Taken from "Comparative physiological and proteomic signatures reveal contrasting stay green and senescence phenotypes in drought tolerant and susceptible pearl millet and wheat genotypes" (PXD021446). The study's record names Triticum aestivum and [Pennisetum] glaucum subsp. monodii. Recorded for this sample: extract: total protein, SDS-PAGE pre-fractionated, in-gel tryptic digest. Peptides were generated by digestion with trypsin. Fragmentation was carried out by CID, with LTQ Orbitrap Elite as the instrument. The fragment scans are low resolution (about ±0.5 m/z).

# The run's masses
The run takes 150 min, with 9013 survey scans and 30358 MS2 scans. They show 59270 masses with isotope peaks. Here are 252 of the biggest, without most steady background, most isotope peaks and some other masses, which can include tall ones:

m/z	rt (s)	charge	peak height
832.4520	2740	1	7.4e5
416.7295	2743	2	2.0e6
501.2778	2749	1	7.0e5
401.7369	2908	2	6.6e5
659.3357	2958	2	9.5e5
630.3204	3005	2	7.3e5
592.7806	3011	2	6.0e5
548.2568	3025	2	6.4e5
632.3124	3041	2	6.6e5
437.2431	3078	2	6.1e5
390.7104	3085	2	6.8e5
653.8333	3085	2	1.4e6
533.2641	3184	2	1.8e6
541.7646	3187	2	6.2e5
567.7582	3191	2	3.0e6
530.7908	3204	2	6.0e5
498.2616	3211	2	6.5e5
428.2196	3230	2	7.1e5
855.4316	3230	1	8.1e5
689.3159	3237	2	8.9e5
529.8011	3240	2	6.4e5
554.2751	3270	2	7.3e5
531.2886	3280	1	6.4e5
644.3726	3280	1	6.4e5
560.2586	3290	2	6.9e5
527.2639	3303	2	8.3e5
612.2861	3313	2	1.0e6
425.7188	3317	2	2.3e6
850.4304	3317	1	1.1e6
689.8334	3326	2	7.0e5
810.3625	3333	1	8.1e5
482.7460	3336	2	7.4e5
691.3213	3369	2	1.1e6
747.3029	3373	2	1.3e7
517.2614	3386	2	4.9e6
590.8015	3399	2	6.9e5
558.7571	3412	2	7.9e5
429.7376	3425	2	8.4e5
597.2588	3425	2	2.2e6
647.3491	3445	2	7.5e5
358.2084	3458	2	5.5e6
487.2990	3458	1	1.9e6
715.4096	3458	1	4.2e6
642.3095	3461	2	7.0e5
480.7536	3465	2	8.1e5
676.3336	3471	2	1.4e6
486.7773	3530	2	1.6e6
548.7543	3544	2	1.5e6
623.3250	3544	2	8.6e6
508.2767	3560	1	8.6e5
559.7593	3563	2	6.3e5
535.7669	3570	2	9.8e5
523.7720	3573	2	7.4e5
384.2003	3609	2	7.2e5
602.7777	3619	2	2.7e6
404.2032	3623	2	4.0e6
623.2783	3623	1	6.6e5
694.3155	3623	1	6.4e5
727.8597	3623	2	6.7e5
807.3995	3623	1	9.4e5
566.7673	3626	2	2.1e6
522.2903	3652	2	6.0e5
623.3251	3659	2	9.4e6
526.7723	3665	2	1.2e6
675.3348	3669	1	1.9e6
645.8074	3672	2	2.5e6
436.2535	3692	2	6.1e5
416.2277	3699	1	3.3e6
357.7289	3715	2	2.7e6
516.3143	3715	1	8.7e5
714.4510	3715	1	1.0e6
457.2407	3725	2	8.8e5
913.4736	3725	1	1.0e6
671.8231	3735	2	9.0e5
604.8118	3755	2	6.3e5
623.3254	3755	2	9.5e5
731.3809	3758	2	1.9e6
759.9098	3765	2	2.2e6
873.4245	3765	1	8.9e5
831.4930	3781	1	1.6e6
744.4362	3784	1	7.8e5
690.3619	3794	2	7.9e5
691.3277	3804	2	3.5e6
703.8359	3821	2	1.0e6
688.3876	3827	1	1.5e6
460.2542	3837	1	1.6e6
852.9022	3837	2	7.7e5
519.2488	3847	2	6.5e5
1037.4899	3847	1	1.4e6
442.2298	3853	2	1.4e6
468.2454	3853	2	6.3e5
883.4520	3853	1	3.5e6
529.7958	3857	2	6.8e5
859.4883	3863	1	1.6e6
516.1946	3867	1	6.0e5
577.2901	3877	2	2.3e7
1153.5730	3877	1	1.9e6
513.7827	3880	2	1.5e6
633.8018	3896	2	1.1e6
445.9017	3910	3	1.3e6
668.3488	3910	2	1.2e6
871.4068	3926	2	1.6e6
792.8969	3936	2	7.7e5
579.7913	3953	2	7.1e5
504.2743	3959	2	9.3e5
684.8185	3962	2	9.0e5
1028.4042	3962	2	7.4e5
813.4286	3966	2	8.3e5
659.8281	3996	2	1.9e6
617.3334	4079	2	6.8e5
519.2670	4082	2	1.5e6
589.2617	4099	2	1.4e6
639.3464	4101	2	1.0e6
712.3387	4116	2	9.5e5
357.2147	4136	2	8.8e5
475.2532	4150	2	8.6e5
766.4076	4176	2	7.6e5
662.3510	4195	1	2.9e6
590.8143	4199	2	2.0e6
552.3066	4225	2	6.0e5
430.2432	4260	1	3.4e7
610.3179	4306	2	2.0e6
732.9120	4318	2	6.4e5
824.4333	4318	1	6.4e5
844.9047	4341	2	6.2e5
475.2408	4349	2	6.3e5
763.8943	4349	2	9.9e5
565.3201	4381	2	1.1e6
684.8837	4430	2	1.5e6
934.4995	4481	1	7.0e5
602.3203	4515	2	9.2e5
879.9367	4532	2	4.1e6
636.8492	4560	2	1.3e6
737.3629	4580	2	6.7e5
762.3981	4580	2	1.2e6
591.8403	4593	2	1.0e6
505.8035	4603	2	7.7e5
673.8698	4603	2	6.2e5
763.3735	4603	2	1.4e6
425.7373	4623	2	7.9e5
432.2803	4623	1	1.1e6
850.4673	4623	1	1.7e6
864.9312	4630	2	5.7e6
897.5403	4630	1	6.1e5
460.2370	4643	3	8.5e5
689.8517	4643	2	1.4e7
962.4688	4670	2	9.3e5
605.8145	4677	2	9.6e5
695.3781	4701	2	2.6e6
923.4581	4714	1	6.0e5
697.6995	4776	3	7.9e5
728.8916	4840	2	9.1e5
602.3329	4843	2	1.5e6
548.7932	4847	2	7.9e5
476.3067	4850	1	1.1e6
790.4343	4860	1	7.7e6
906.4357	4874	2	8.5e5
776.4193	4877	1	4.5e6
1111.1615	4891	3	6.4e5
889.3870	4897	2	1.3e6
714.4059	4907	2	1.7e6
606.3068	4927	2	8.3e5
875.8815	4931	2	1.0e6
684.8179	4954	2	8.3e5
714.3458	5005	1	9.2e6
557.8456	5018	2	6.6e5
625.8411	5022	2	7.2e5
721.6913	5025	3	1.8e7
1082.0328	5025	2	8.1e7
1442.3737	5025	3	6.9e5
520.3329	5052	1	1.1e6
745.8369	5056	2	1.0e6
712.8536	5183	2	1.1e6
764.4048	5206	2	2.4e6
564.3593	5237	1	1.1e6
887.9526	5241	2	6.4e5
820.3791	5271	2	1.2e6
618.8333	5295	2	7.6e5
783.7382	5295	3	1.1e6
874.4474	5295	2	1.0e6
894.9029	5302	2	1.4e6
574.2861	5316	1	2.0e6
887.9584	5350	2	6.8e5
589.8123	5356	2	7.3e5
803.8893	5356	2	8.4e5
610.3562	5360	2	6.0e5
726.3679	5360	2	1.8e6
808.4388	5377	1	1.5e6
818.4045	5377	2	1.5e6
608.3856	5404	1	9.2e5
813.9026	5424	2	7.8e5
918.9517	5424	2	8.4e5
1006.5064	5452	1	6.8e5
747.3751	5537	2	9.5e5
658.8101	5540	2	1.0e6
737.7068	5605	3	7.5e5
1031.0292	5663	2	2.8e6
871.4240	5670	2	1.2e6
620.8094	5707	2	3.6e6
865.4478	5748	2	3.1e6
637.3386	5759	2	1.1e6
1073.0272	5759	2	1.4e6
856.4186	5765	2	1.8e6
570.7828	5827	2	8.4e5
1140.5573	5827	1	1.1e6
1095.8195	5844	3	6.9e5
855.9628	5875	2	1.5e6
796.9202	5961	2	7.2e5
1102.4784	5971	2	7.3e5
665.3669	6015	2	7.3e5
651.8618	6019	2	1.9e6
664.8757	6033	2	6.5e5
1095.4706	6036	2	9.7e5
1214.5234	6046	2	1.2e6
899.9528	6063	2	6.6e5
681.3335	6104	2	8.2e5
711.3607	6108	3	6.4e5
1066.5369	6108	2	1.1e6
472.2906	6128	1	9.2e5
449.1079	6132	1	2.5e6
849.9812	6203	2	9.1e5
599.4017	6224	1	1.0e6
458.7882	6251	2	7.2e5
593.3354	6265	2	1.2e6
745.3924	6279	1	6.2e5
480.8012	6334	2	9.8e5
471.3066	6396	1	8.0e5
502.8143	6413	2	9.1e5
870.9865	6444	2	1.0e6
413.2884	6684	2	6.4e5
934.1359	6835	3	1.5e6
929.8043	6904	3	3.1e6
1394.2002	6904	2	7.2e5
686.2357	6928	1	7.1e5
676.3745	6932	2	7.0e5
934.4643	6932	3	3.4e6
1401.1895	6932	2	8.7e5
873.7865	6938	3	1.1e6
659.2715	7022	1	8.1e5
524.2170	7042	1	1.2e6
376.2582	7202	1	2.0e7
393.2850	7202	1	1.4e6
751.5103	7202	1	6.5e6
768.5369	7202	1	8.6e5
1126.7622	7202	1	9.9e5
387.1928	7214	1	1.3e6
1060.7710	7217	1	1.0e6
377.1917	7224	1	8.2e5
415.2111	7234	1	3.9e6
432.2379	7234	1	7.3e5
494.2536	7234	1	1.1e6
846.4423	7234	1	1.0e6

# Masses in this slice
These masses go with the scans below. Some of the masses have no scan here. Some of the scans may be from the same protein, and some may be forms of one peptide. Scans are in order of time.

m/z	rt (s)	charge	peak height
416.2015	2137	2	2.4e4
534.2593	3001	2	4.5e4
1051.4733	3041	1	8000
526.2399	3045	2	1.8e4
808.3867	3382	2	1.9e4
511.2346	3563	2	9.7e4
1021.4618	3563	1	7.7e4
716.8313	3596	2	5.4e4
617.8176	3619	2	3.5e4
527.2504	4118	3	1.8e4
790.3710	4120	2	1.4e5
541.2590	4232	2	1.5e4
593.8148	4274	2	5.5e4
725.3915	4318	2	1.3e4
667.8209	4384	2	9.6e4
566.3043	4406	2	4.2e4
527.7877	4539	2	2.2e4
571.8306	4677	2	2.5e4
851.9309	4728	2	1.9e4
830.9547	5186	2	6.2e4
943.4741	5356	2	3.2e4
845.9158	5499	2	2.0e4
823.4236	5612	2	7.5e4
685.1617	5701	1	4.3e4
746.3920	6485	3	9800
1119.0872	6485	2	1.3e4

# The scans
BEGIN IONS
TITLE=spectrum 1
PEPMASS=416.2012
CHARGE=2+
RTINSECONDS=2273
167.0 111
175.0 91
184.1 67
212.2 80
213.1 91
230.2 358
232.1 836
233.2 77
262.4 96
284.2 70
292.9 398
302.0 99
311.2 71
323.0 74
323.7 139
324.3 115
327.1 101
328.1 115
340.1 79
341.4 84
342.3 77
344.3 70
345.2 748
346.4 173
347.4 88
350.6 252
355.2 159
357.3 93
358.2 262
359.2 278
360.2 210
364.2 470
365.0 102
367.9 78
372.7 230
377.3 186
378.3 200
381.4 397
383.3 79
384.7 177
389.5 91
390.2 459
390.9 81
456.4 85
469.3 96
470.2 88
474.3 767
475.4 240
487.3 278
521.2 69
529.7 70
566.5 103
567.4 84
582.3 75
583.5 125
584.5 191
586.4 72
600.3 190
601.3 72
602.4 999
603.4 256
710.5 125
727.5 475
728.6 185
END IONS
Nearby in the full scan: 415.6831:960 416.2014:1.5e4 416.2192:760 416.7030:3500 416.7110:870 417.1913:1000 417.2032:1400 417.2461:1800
Peak labels:
232.1: y2
345.2: y3
474.3: y4
602.4: y5
230.2: b2
358.2: b3
487.3: b4
600.3: b5
212.2: b2-18
213.1: b2-17
340.1: b3-18
469.3: b4-18
582.3: b5-18
475.4: y4+i
601.3: b5+i
603.4: y5+i
Candidate sequences:
#1 NDQELGR: very high, 99%
From: Histone H2A (CFC21_104509, A0A9R1MA02, Triticum aestivum) (or a close relative)

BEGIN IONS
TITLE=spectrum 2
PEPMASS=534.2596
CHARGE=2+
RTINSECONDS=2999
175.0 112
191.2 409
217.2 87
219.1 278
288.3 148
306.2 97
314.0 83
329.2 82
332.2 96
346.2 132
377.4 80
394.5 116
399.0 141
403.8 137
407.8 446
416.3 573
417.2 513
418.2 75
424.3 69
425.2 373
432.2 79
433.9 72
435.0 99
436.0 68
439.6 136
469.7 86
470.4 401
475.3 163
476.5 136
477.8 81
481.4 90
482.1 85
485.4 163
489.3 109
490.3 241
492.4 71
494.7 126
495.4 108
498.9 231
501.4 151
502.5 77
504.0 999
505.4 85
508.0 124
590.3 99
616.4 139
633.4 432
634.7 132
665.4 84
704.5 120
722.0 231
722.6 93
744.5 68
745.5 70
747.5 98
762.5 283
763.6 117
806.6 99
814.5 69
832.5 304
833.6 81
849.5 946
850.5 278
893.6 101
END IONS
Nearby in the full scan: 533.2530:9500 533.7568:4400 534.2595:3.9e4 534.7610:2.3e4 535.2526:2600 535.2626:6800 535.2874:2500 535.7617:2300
Peak labels:
175.0: y1
346.2: y2
633.4: y5
762.5: y6
849.5: y7
425.2: y7^2
498.9: y8^2
219.1: b2
306.2: b3
435.0: b4
893.6: b8
329.2: y2-17
744.5: y6-18
745.5: y6-17
288.3: b3-18
191.2: a2
763.6: y6+i
850.5: y7+i
Candidate sequences:
#1 AFSEDTAK(carb)R: high, 90%
From: glutamate synthase (ferredoxin) (FdGOGAT-D, A0A866W0K3, Triticum aestivum)

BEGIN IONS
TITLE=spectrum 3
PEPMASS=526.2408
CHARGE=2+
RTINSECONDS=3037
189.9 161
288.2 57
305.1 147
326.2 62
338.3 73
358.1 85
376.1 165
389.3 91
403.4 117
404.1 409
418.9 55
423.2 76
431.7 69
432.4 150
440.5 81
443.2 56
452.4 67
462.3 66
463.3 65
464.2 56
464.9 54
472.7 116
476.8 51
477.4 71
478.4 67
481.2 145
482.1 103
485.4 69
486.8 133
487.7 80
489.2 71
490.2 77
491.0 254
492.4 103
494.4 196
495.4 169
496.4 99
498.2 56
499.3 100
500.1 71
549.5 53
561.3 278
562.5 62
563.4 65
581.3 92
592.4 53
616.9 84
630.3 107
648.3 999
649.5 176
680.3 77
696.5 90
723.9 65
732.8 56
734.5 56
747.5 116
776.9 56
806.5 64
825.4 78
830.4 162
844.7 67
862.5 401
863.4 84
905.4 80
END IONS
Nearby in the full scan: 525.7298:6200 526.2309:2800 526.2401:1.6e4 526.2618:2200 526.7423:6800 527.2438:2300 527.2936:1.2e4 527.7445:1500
Peak labels:
403.4: y5
561.3: y7
648.3: y8
747.5: y9
862.5: y10
189.9: b1
305.1: b2
404.1: b3
491.0: b4
905.4: b10
630.3: y8-18
376.1: a3
562.5: y7+i
649.5: y8+i
863.4: y10+i
Candidate sequences:
#1 (ac)-M(ox)DVSGTGAGAK: very high, 99%
From: Histone H2A (CFC21_110757, A0A9R1MNQ2, Triticum aestivum)

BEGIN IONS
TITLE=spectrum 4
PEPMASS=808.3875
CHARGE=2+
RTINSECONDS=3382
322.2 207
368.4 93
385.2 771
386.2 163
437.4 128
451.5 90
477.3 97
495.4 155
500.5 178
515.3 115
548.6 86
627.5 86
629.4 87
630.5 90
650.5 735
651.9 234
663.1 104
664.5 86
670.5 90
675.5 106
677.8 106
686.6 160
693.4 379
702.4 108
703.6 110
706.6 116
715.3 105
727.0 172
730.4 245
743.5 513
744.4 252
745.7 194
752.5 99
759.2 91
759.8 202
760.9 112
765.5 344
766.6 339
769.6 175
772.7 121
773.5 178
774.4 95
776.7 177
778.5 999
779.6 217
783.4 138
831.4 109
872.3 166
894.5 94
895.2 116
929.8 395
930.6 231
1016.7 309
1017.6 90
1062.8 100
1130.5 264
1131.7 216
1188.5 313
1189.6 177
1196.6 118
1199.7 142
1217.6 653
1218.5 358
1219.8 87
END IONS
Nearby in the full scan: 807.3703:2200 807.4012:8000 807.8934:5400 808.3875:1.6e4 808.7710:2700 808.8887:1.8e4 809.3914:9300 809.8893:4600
Peak labels:
385.2: y3
500.5: y4
629.4: y5
686.6: y6
743.5: y7
929.8: y9
1016.7: y10
1130.5: y11
1217.6: y12
730.4: y15^2
368.4: y3-17
670.5: b7-17
386.2: y3+i
1017.6: y10+i
1218.5: y12+i
Candidate sequences:
#1 (carb)-IGGKSNSGEGGEDPIR: low, 55%
#2 IGGK(carb)SNSGEGGEDPIR: very low, 30%
Same sequence; the site is what is uncertain.
From: glutamate synthase (ferredoxin) (FdGOGAT-D, A0A866W0K3, Triticum aestivum)

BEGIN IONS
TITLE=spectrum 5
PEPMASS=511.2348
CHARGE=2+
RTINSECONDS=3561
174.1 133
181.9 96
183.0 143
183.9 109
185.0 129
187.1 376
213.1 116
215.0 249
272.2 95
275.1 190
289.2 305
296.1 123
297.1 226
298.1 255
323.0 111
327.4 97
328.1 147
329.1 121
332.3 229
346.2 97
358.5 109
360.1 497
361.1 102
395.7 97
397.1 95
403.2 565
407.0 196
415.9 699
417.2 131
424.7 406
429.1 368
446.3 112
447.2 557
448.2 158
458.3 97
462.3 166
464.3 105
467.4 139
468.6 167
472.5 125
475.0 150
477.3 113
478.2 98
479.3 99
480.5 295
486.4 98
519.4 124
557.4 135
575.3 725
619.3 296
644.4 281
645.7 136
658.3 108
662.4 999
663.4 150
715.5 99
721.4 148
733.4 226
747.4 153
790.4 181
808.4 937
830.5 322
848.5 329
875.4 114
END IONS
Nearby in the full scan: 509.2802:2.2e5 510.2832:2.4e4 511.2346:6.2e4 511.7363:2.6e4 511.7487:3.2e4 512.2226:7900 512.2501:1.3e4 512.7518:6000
Peak labels:
275.1: y3
346.2: y4
403.2: y5
575.3: y7
662.4: y8
733.4: y9
848.5: y10
424.7: y10^2
174.1: b1
289.2: b2
360.1: b3
447.2: b4
619.3: b6
747.4: b8
875.4: b10
557.4: y7-18
429.1: b4-18
658.3: b7-18
361.1: b3+i
448.2: b4+i
663.4: y8+i
Candidate sequences:
#1 (ac)-MDASATGAGAK: very high, 99%
From: Histone H2A (CFC21_104509, A0A9R1MA02, Triticum aestivum)

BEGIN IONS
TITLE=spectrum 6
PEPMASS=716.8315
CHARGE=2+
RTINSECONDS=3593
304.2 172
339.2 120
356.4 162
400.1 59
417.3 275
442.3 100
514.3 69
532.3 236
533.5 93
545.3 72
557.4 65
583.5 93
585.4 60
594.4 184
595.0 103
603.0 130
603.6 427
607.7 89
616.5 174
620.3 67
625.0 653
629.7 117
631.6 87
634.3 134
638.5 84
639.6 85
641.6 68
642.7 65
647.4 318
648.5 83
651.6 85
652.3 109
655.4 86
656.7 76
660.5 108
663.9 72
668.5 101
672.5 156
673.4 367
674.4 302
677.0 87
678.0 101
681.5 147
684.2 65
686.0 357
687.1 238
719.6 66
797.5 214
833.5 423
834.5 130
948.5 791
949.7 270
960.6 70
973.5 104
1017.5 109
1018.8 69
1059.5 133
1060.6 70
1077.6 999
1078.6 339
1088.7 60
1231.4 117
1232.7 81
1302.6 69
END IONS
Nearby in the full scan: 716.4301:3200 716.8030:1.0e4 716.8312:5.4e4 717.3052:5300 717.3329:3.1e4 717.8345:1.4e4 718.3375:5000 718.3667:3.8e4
Peak labels:
304.2: y2
417.3: y3
532.3: y4
647.4: y5
833.5: y7
948.5: y8
1077.6: y9
625.0: y10^2
660.5: y11^2
356.4: b3
514.3: y4-18
1059.5: y9-18
1302.6: y11-17
533.5: y4+i
648.5: y5+i
834.5: y7+i
1078.6: y9+i
Candidate sequences:
#1 IAK(carb)EDDADDIER: high, 85%
From: glutamate synthase (ferredoxin) (FdGOGAT-D, A0A866W0K3, Triticum aestivum)

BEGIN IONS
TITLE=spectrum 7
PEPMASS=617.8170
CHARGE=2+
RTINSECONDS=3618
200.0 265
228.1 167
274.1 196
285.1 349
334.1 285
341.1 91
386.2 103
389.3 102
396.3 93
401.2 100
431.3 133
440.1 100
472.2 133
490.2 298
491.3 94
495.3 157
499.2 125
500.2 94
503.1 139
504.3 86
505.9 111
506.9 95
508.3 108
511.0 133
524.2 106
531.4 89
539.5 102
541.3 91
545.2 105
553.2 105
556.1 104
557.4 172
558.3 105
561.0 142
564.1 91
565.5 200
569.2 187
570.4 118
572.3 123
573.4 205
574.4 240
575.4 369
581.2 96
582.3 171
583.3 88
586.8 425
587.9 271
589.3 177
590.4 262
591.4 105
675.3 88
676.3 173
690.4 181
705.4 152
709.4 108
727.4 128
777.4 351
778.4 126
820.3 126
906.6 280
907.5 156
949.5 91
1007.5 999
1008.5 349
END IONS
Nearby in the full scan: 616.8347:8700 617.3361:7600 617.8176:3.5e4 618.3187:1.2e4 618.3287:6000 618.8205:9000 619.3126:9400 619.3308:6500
Peak labels:
274.1: y2
490.2: y4
589.3: y5
690.4: y6
777.4: y7
906.6: y8
1007.5: y9
561.0: y10^2
228.1: b2
545.2: b5
472.2: y4-18
572.3: y5-17
440.1: b4-18
727.4: b7-18
200.0: a2
389.3: y3 or y7^2
491.3: y4+i
778.4: y7+i
907.5: y8+i
1008.5: y9+i
Candidate sequences:
#1 NITESTVTDVR: very high, 99%
From: Signal recognition particle subunit SRP68 (LOC123120216, A0A3B6MNR2, Triticum aestivum)

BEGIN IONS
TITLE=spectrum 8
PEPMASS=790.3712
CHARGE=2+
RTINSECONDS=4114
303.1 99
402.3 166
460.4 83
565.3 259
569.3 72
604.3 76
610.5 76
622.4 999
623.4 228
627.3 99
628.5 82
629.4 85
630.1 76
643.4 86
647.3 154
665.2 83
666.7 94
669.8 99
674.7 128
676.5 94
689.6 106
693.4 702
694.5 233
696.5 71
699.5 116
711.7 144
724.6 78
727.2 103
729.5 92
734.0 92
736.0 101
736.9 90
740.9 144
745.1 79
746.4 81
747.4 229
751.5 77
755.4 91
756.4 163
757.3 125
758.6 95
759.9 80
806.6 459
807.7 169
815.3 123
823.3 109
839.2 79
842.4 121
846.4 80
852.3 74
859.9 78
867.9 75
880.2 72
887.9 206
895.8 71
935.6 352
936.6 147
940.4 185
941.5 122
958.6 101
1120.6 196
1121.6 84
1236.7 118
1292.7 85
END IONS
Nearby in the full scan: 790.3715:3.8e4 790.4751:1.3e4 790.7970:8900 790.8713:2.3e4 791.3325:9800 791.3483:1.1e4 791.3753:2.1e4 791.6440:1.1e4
Peak labels:
303.1: y2
402.3: y3
565.3: y4
622.4: y5
693.4: y6
806.6: y7
935.6: y8
1120.6: y10
1292.7: y12
711.7: y13^2
958.6: b10
604.3: y5-18
627.3: b7-18
940.4: b10-18
746.4: a8
623.4: y5+i
694.5: y6+i
807.7: y7+i
936.6: y8+i
1121.6: y10+i
Candidate sequences:
#1 TGEGDGQELAGYVQR: very high, 99%
From: Carboxypeptidase (LOC123183266, A0A3B6A3E9, Triticum aestivum)

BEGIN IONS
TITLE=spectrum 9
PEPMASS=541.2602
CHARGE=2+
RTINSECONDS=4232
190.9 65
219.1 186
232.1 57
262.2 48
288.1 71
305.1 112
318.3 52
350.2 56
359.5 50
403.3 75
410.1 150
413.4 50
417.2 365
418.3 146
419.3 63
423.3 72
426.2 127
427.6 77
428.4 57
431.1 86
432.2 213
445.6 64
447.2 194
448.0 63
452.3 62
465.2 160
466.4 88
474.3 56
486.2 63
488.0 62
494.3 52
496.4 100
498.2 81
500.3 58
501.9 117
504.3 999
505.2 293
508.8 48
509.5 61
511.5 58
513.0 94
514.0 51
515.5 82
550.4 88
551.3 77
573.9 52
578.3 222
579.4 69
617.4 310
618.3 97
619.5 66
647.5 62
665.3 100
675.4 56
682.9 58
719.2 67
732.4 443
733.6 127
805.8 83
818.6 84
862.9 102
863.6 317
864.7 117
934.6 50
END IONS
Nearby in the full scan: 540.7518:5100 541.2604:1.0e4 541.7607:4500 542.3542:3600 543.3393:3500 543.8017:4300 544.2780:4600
Peak labels:
232.1: y2
417.2: y4
504.3: y5
617.4: y6
732.4: y7
863.6: y8
432.2: y8^2
219.1: b2
350.2: b3
465.2: b4
578.3: b5
665.3: b6
486.2: y5-18
447.2: b4-18
448.0: b4-18+i
505.2: y5+i
579.4: b5+i
618.3: y6+i
733.6: y7+i
864.7: y8+i
Candidate sequences:
#1 FAMDLSGQGR: very high, 99%
From: a variant or close relative of glucan endo-1,3-beta-D-glucosidase (LOC123119352, A0A3B6MKS1, Triticum aestivum)

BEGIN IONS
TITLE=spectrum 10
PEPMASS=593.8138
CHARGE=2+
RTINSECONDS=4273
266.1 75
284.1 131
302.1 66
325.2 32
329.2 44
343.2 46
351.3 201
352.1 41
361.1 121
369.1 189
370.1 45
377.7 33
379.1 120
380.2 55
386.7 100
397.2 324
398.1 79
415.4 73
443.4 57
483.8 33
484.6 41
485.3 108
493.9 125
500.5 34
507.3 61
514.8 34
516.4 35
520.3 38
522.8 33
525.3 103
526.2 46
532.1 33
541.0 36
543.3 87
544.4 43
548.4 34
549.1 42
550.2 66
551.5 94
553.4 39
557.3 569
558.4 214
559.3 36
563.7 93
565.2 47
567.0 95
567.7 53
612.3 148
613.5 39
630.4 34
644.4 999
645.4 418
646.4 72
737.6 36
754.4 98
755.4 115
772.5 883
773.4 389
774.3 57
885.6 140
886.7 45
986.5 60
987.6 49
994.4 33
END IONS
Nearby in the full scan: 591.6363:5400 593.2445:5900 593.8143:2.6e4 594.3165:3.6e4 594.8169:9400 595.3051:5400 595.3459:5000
Peak labels:
361.1: y2
557.3: y4
644.4: y5
772.5: y6
386.7: y6^2
885.6: y7
986.5: y8
493.9: y8^2
415.4: b4
543.3: b5
630.4: b6
343.2: y2-18
754.4: y6-18
755.4: y6-17
284.1: b3-18
397.2: b4-18
525.3: b5-18
612.3: b6-18
994.4: b9-18
398.1: b4-18+i
558.4: y4+i
645.4: y5+i
773.4: y6+i
886.7: y7+i
Candidate sequences:
#1 EATIQSPVWR: very high, 99%
From: glutamate synthase (ferredoxin) (FdGOGAT-D, A0A866W0K3, Triticum aestivum)

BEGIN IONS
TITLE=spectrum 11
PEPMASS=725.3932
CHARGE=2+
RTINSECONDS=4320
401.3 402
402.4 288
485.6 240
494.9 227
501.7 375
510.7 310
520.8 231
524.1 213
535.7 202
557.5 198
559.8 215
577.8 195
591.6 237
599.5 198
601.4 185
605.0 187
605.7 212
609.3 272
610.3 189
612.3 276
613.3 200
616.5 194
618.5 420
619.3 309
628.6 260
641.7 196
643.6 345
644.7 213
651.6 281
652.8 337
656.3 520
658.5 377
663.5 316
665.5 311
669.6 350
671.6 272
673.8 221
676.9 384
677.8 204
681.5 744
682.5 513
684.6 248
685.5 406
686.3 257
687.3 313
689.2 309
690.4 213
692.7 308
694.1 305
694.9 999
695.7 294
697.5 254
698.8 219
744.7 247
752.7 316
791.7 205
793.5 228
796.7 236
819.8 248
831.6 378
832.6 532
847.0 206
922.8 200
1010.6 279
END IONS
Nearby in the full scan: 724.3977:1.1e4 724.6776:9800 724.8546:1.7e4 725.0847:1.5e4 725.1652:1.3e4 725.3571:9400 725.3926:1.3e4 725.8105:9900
Peak labels: nothing assigned
Candidate sequences: none found

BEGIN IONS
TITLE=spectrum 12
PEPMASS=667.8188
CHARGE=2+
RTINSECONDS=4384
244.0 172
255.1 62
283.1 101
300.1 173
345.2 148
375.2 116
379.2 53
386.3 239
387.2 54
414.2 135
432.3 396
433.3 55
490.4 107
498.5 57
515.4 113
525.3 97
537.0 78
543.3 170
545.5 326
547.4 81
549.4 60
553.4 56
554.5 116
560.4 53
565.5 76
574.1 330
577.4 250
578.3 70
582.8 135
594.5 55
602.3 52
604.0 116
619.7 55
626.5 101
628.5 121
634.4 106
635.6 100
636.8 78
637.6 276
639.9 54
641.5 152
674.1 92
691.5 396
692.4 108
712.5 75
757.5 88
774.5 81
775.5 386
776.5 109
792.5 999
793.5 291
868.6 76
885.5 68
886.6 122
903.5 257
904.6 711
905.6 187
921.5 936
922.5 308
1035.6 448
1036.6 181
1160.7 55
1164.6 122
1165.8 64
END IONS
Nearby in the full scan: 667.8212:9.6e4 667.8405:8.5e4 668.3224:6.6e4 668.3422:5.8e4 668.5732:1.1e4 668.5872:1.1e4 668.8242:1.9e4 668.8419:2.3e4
Peak labels:
375.2: y3
490.4: y4
577.4: y5
691.5: y6
792.5: y7
921.5: y8
554.5: y9^2
1164.6: y10
582.8: y10^2
414.2: b4
543.3: b5
1160.7: b11
560.4: y5-17
774.5: y7-18
903.5: y8-18
545.5: y9-18^2
525.3: b5-18
386.3: a4
515.4: a5
578.3: y5+i
692.4: y6+i
793.5: y7+i
922.5: y8+i
1165.8: y10+i
Candidate sequences:
#1 GLGWETNSDSLR: very high, 99%
From: RRM domain-containing protein (LOC123070113, A0A9R1JUA8, Triticum aestivum)

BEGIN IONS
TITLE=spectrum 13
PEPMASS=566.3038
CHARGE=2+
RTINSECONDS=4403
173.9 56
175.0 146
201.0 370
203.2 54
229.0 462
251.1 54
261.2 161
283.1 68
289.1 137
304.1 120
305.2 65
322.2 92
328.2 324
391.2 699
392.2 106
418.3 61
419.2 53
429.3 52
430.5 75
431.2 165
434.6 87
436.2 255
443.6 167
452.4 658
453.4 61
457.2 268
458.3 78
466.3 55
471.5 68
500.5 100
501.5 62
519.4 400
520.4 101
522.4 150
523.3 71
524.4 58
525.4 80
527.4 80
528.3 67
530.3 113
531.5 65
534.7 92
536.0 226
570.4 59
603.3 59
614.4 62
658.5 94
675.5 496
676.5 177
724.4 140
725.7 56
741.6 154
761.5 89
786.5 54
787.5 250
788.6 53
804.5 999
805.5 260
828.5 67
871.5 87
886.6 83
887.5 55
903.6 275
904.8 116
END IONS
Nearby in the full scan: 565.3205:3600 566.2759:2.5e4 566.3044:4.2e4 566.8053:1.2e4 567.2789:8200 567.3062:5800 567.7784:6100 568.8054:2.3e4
Peak labels:
175.0: y1
304.1: y2
391.2: y3
675.5: y5
804.5: y6
903.6: y7
452.4: y7^2
229.0: b2
328.2: b3
457.2: b4
570.4: b5
741.6: b6
828.5: b7
786.5: y6-18
787.5: y6-17
886.6: y7-17
724.4: b6-17
201.0: a2
429.3: a4
392.2: y3+i
458.3: b4+i
676.5: y5+i
788.6: y6-17+i
805.5: y6+i
887.5: y7-17+i
904.8: y7+i
Candidate sequences:
#1 DLVELK(carb)SER: high, 85%
From: glutamate synthase (ferredoxin) (FdGOGAT-D, A0A866W0K3, Triticum aestivum)

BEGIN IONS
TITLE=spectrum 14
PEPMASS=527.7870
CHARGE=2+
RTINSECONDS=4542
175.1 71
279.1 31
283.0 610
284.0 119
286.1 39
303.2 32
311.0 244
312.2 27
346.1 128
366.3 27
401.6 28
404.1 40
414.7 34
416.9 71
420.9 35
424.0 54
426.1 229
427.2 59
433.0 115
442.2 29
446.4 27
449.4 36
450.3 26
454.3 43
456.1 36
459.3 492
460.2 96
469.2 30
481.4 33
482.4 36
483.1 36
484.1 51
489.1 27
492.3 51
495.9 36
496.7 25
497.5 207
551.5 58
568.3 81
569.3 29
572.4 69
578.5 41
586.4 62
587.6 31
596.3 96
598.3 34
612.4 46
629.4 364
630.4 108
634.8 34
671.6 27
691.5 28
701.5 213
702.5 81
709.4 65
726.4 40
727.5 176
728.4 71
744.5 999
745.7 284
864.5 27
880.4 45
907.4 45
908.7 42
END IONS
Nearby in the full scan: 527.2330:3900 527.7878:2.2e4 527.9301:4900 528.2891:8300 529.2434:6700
Peak labels:
175.1: y1
346.1: y2
459.3: y3
572.4: y4
629.4: y5
744.5: y6
907.4: y7
454.3: y7^2
311.0: b2
426.1: b3
596.3: b5
709.4: b6
880.4: b7
612.4: y5-17
726.4: y6-18
283.0: a2
568.3: a5
427.2: b3+i
460.2: y3+i
630.4: y5+i
745.7: y6+i
Candidate sequences:
#1 FYDGLLK(carb)R: high, 90%
From: glucan endo-1,3-beta-D-glucosidase (LOC123119352, A0A3B6MKS1, Triticum aestivum)

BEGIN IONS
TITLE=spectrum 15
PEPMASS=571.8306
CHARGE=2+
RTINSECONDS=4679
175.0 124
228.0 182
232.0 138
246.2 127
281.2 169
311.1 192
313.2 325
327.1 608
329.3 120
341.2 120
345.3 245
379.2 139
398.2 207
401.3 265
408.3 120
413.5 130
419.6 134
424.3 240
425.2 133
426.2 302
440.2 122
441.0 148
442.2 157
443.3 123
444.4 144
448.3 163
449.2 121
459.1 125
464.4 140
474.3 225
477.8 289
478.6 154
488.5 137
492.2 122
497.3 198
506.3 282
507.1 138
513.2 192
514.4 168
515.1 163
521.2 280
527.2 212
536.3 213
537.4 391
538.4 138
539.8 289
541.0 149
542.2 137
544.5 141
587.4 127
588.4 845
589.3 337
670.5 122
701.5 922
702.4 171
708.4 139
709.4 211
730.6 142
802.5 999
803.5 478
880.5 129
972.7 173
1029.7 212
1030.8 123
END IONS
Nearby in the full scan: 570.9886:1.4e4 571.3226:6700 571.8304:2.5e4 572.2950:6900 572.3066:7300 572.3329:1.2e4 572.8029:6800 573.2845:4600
Peak labels:
345.3: y3
474.3: y4
588.4: y5
701.5: y6
802.5: y7
972.7: y9
1029.7: y10
341.2: b4
424.3: b5-18
537.4: b6-18
538.4: b6-18+i
589.3: y5+i
702.4: y6+i
803.5: y7+i
1030.8: y10+i
Candidate sequences:
#1 IGGLTLNELGR: very high, 99%
From: glutamate synthase (ferredoxin) (FdGOGAT-D, A0A866W0K3, Triticum aestivum)

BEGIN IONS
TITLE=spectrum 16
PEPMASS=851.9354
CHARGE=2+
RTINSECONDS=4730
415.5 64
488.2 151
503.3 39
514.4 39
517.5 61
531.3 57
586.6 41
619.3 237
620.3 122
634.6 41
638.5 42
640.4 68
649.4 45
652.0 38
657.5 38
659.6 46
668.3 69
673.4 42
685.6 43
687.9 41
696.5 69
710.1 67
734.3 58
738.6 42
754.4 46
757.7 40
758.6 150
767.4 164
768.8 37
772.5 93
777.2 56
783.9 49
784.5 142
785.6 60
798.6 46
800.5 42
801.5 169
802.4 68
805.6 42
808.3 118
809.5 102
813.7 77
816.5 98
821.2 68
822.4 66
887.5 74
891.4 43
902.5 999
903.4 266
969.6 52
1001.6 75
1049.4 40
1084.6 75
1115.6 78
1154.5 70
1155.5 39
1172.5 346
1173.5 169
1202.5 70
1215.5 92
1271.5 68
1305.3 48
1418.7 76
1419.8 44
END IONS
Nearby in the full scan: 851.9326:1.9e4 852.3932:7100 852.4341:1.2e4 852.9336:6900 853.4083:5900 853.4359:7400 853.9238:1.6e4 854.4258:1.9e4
Peak labels:
488.2: y4
619.3: y5
734.3: y6
902.5: y8
1001.6: y9
1115.6: y10
1172.5: y11
1271.5: y12
1418.7: y13
531.3: b4
801.5: b7
969.6: b9
1084.6: b10
1215.5: b11
1154.5: y11-18
514.4: b4-17
784.5: b7-17
503.3: a4
620.3: y5+i
785.6: b7-17+i
802.4: b7+i
903.4: y8+i
1173.5: y11+i
1419.8: y13+i
Candidate sequences:
#1 K(carb)IFVGNVPADMPSER: moderate, 65%
#2 (carb)-KIFVGNVPADMPSER: very low, 20%
Same sequence; the site is what is uncertain.
From: RRM domain-containing protein (LOC123070113, A0A9R1JUA8, Triticum aestivum)

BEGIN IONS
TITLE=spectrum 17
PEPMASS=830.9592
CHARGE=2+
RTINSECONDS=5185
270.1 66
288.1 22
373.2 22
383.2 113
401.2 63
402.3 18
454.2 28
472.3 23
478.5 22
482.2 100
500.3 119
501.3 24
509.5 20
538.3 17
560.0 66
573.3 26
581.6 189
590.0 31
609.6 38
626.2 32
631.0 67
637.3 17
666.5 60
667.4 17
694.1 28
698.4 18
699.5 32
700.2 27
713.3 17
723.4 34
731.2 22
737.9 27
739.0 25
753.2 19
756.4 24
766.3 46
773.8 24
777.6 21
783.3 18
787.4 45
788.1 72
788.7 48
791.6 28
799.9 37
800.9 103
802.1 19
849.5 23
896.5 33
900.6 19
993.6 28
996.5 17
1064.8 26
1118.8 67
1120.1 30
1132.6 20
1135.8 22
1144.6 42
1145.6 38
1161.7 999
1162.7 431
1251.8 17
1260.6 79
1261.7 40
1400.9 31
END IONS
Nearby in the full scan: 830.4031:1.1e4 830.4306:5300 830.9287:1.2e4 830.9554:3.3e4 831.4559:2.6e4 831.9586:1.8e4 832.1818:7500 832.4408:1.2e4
Peak labels:
538.3: y4
666.5: y5
993.6: y8
1161.7: y10
581.6: y10^2
631.0: y11^2
737.9: y13^2
288.1: b3
401.2: b4
500.3: b5
896.5: b9
1144.6: y10-17
270.1: b3-18
383.2: b4-18
482.2: b5-18
373.2: a4
472.3: a5
402.3: b4+i
501.3: b5+i
667.4: y5+i
1145.6: y10-17+i
1162.7: y10+i
Candidate sequences:
#1 DATLVPAK(carb)GVQYLSR: very low, 30%
From: glucan endo-1,3-beta-D-glucosidase (LOC123119352, A0A3B6MKS1, Triticum aestivum), if the peptide is right

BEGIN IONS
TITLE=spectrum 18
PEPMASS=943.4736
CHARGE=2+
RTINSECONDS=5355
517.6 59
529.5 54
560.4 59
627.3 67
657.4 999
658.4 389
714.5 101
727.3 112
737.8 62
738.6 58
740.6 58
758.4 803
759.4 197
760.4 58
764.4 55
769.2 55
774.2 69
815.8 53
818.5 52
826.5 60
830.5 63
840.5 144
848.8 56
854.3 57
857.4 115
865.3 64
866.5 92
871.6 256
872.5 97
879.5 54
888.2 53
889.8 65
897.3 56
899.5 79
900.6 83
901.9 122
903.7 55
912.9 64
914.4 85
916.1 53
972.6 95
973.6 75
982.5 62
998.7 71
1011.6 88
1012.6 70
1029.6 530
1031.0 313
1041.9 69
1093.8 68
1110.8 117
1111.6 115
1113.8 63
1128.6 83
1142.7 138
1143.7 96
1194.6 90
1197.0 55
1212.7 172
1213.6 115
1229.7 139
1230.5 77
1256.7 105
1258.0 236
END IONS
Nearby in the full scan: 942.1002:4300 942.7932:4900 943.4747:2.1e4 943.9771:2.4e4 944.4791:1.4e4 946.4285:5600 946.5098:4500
Peak labels:
560.4: y5
657.4: y6
758.4: y7
871.6: y8
972.6: y9
1029.6: y10
1142.7: y11
1256.7: y12
857.4: b7
914.4: b8
1128.6: b10
1229.7: b11
1011.6: y10-18
727.3: b6-17
840.5: b7-17
1212.7: b11-17
658.4: y6+i
759.4: y7+i
872.5: y8+i
973.6: y9+i
1143.7: y11+i
1213.6: b11-17+i
1230.5: b11+i
Candidate sequences:
#1 TDINWNLGTLTPEQGAR: very high, 99%
From: Uncharacterized protein (CAMPLR22A2D_LOCUS869, A0A9R1ENU0, Triticum aestivum)

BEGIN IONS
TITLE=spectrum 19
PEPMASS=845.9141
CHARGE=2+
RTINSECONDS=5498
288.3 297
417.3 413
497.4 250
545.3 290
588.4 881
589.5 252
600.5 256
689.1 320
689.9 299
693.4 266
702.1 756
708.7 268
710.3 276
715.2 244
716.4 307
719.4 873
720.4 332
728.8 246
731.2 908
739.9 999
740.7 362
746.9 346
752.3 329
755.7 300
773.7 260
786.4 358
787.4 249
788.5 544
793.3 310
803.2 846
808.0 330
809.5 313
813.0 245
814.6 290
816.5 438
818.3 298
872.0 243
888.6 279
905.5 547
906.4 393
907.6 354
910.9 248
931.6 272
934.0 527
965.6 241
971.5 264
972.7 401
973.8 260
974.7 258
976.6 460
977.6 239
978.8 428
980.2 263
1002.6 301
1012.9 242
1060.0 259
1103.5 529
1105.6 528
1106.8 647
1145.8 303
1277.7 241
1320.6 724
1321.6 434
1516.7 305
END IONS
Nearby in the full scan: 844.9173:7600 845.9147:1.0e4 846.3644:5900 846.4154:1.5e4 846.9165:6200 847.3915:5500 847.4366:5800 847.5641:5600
Peak labels:
288.3: y2
417.3: y3
588.4: y4
719.4: y5
905.5: y6
976.6: y7
1105.6: y8
1320.6: y10
788.5: y13^2
786.4: b8
972.7: b9
1103.5: b10
1516.7: b13
589.5: y4+i
720.4: y5+i
906.4: y6+i
973.8: b9+i
977.6: y7+i
1321.6: y10+i
Candidate sequences:
#1 DGVVSQEAWMK(carb)ELR: high, 90%
From: Carboxypeptidase (LOC123183266, A0A3B6A3E9, Triticum aestivum)

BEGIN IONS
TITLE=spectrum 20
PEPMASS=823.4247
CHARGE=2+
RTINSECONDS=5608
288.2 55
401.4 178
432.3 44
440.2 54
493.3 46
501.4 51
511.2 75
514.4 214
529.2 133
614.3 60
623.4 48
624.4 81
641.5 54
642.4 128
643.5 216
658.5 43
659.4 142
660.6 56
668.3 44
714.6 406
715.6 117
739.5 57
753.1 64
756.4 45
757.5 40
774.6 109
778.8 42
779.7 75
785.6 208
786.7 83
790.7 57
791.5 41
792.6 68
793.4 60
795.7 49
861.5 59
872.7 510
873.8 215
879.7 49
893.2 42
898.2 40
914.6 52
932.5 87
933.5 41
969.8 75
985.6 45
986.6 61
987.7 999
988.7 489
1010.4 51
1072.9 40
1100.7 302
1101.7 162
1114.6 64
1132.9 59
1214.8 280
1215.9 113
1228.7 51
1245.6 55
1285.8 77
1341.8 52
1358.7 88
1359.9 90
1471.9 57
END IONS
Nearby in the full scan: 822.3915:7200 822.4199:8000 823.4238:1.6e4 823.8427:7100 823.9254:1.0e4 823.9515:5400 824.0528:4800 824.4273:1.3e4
Peak labels:
288.2: y2
401.4: y3
514.4: y4
643.5: y5
714.6: y6
785.6: y7
872.7: y8
987.7: y9
1100.7: y10
1214.8: y11
1285.8: y12
432.3: b5
659.4: b7
774.6: b8
861.5: b9
932.5: b10
1245.6: b13
1358.7: b14
1471.9: b15
529.2: b6-17
641.5: b7-18
642.4: b7-17
756.4: b8-18
985.6: b11-18
986.6: b11-17
1114.6: b12-18
1228.7: b13-17
1341.8: b14-17
715.6: y6+i
786.7: y7+i
873.8: y8+i
933.5: b10+i
988.7: y9+i
1101.7: y10+i
1215.9: y11+i
1359.9: b14+i
Candidate sequences:
#1 ASDSANLDSAAELLLR: very high, 99%
From: glutamate synthase (ferredoxin) (FdGOGAT-D, A0A866W0K3, Triticum aestivum)

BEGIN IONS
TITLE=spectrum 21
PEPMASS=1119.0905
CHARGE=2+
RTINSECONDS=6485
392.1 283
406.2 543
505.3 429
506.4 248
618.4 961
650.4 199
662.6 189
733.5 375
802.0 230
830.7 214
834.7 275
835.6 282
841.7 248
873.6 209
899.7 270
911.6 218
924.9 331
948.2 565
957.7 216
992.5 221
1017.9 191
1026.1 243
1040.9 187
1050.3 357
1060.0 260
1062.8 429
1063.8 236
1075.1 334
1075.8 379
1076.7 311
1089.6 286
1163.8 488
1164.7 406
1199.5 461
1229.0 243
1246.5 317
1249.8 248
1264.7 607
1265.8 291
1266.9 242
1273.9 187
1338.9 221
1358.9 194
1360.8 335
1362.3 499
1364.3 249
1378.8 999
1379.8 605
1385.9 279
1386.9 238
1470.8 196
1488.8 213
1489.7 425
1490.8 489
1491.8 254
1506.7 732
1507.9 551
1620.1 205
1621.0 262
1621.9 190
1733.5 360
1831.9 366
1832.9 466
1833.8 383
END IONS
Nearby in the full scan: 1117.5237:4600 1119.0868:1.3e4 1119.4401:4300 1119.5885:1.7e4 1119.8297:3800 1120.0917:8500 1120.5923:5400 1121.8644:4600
Peak labels:
406.2: y4
733.5: y7
834.7: y8
1062.8: y10
1163.8: y11
1264.7: y12
1378.8: y13
1506.7: y14
392.1: b3
1831.9: b16
1488.8: y14-18
841.7: b7-18
1385.9: b12-18
505.3: y5 or b4
618.4: y6 or b5
1620.1: y15 or b14
1063.8: y10+i
1164.7: y11+i
1265.8: y12+i
1379.8: y13+i
1386.9: b12-18+i
1832.9: b16+i
Candidate sequences:
#1 LYDLLIQNTTDLTDLVSSGR: very high, 99%
From: Signal recognition particle subunit SRP68 (LOC123120216, A0A3B6MNR2, Triticum aestivum)

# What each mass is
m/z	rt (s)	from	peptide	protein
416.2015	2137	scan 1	NDQELGR	Histone H2A (A0A9R1MA02) (or a close relative)
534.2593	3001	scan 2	AFSEDTAK(carb)R	FdGOGAT-D
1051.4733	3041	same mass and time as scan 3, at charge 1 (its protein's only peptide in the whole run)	(ac)-M(ox)DVSGTGAGAK	Histone H2A (A0A9R1MNQ2) (rests on one peptide)
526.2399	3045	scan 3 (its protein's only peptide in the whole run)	(ac)-M(ox)DVSGTGAGAK	Histone H2A (A0A9R1MNQ2) (rests on one peptide)
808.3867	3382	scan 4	(carb)-IGGKSNSGEGGEDPIR (site uncertain)	FdGOGAT-D
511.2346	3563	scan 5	(ac)-MDASATGAGAK	Histone H2A (A0A9R1MA02)
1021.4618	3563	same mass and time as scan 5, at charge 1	(ac)-MDASATGAGAK	Histone H2A (A0A9R1MA02)
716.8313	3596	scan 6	IAK(carb)EDDADDIER	FdGOGAT-D
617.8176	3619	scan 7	NITESTVTDVR	Signal recognition particle subunit SRP68 (A0A3B6MNR2)
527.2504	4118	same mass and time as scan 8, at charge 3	TGEGDGQELAGYVQR	Carboxypeptidase (A0A3B6A3E9)
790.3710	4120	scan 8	TGEGDGQELAGYVQR	Carboxypeptidase (A0A3B6A3E9)
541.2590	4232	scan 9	FAMDLSGQGR	a variant or close relative of glucan endo-1,3-beta-D-glucosidase (A0A3B6MKS1)
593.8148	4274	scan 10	EATIQSPVWR	FdGOGAT-D
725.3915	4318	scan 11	unassigned	-
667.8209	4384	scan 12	GLGWETNSDSLR	RRM domain-containing protein (A0A9R1JUA8)
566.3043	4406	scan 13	DLVELK(carb)SER	FdGOGAT-D
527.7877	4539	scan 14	FYDGLLK(carb)R	glucan endo-1,3-beta-D-glucosidase (A0A3B6MKS1)
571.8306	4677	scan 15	IGGLTLNELGR	FdGOGAT-D
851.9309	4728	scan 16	K(carb)IFVGNVPADMPSER (site uncertain)	RRM domain-containing protein (A0A9R1JUA8)
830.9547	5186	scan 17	DATLVPAK(carb)GVQYLSR (only a guess)	glucan endo-1,3-beta-D-glucosidase (A0A3B6MKS1), if the peptide is right
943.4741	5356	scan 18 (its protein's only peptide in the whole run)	TDINWNLGTLTPEQGAR	Uncharacterized protein (A0A9R1ENU0) (rests on one peptide)
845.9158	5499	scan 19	DGVVSQEAWMK(carb)ELR	Carboxypeptidase (A0A3B6A3E9)
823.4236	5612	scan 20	ASDSANLDSAAELLLR	FdGOGAT-D
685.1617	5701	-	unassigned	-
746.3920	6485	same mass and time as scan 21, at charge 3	LYDLLIQNTTDLTDLVSSGR	Signal recognition particle subunit SRP68 (A0A3B6MNR2)
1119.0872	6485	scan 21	LYDLLIQNTTDLTDLVSSGR	Signal recognition particle subunit SRP68 (A0A3B6MNR2)

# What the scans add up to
- Scans 1 and 5: 2 peptides of Histone H2A (CFC21_104509, A0A9R1MA02, Triticum aestivum). These scans cover residues 1-11 and 103-109 of its 159 residues. 1 of the peptides could also come from a close relative.
- Scans 2, 4, 6, 10, 13, 15 and 20: 7 peptides of glutamate synthase (ferredoxin) (FdGOGAT-D, A0A866W0K3, Triticum aestivum). These scans cover residues 222-233, 336-345, 359-374, 845-855, 864-872, 927-935 and 978-993 of its 1609 residues.
- Scans 7 and 21: 2 peptides of Signal recognition particle subunit SRP68 (LOC123120216, A0A3B6MNR2, Triticum aestivum). These scans cover residues 84-94 and 393-412 of its 612 residues.
- Scans 8 and 19: 2 peptides of Carboxypeptidase (LOC123183266, A0A3B6A3E9, Triticum aestivum). These scans cover residues 353-366 and 383-397 of its 456 residues.
- Scans 9 and 14: 2 peptides of glucan endo-1,3-beta-D-glucosidase (LOC123119352, A0A3B6MKS1, Triticum aestivum) or of its close relatives. Scan 17 may belong here too.
- Scans 12 and 16: 2 peptides of RRM domain-containing protein (LOC123070113, A0A9R1JUA8, Triticum aestivum). These scans cover residues 81-92 and 177-191 of its 440 residues.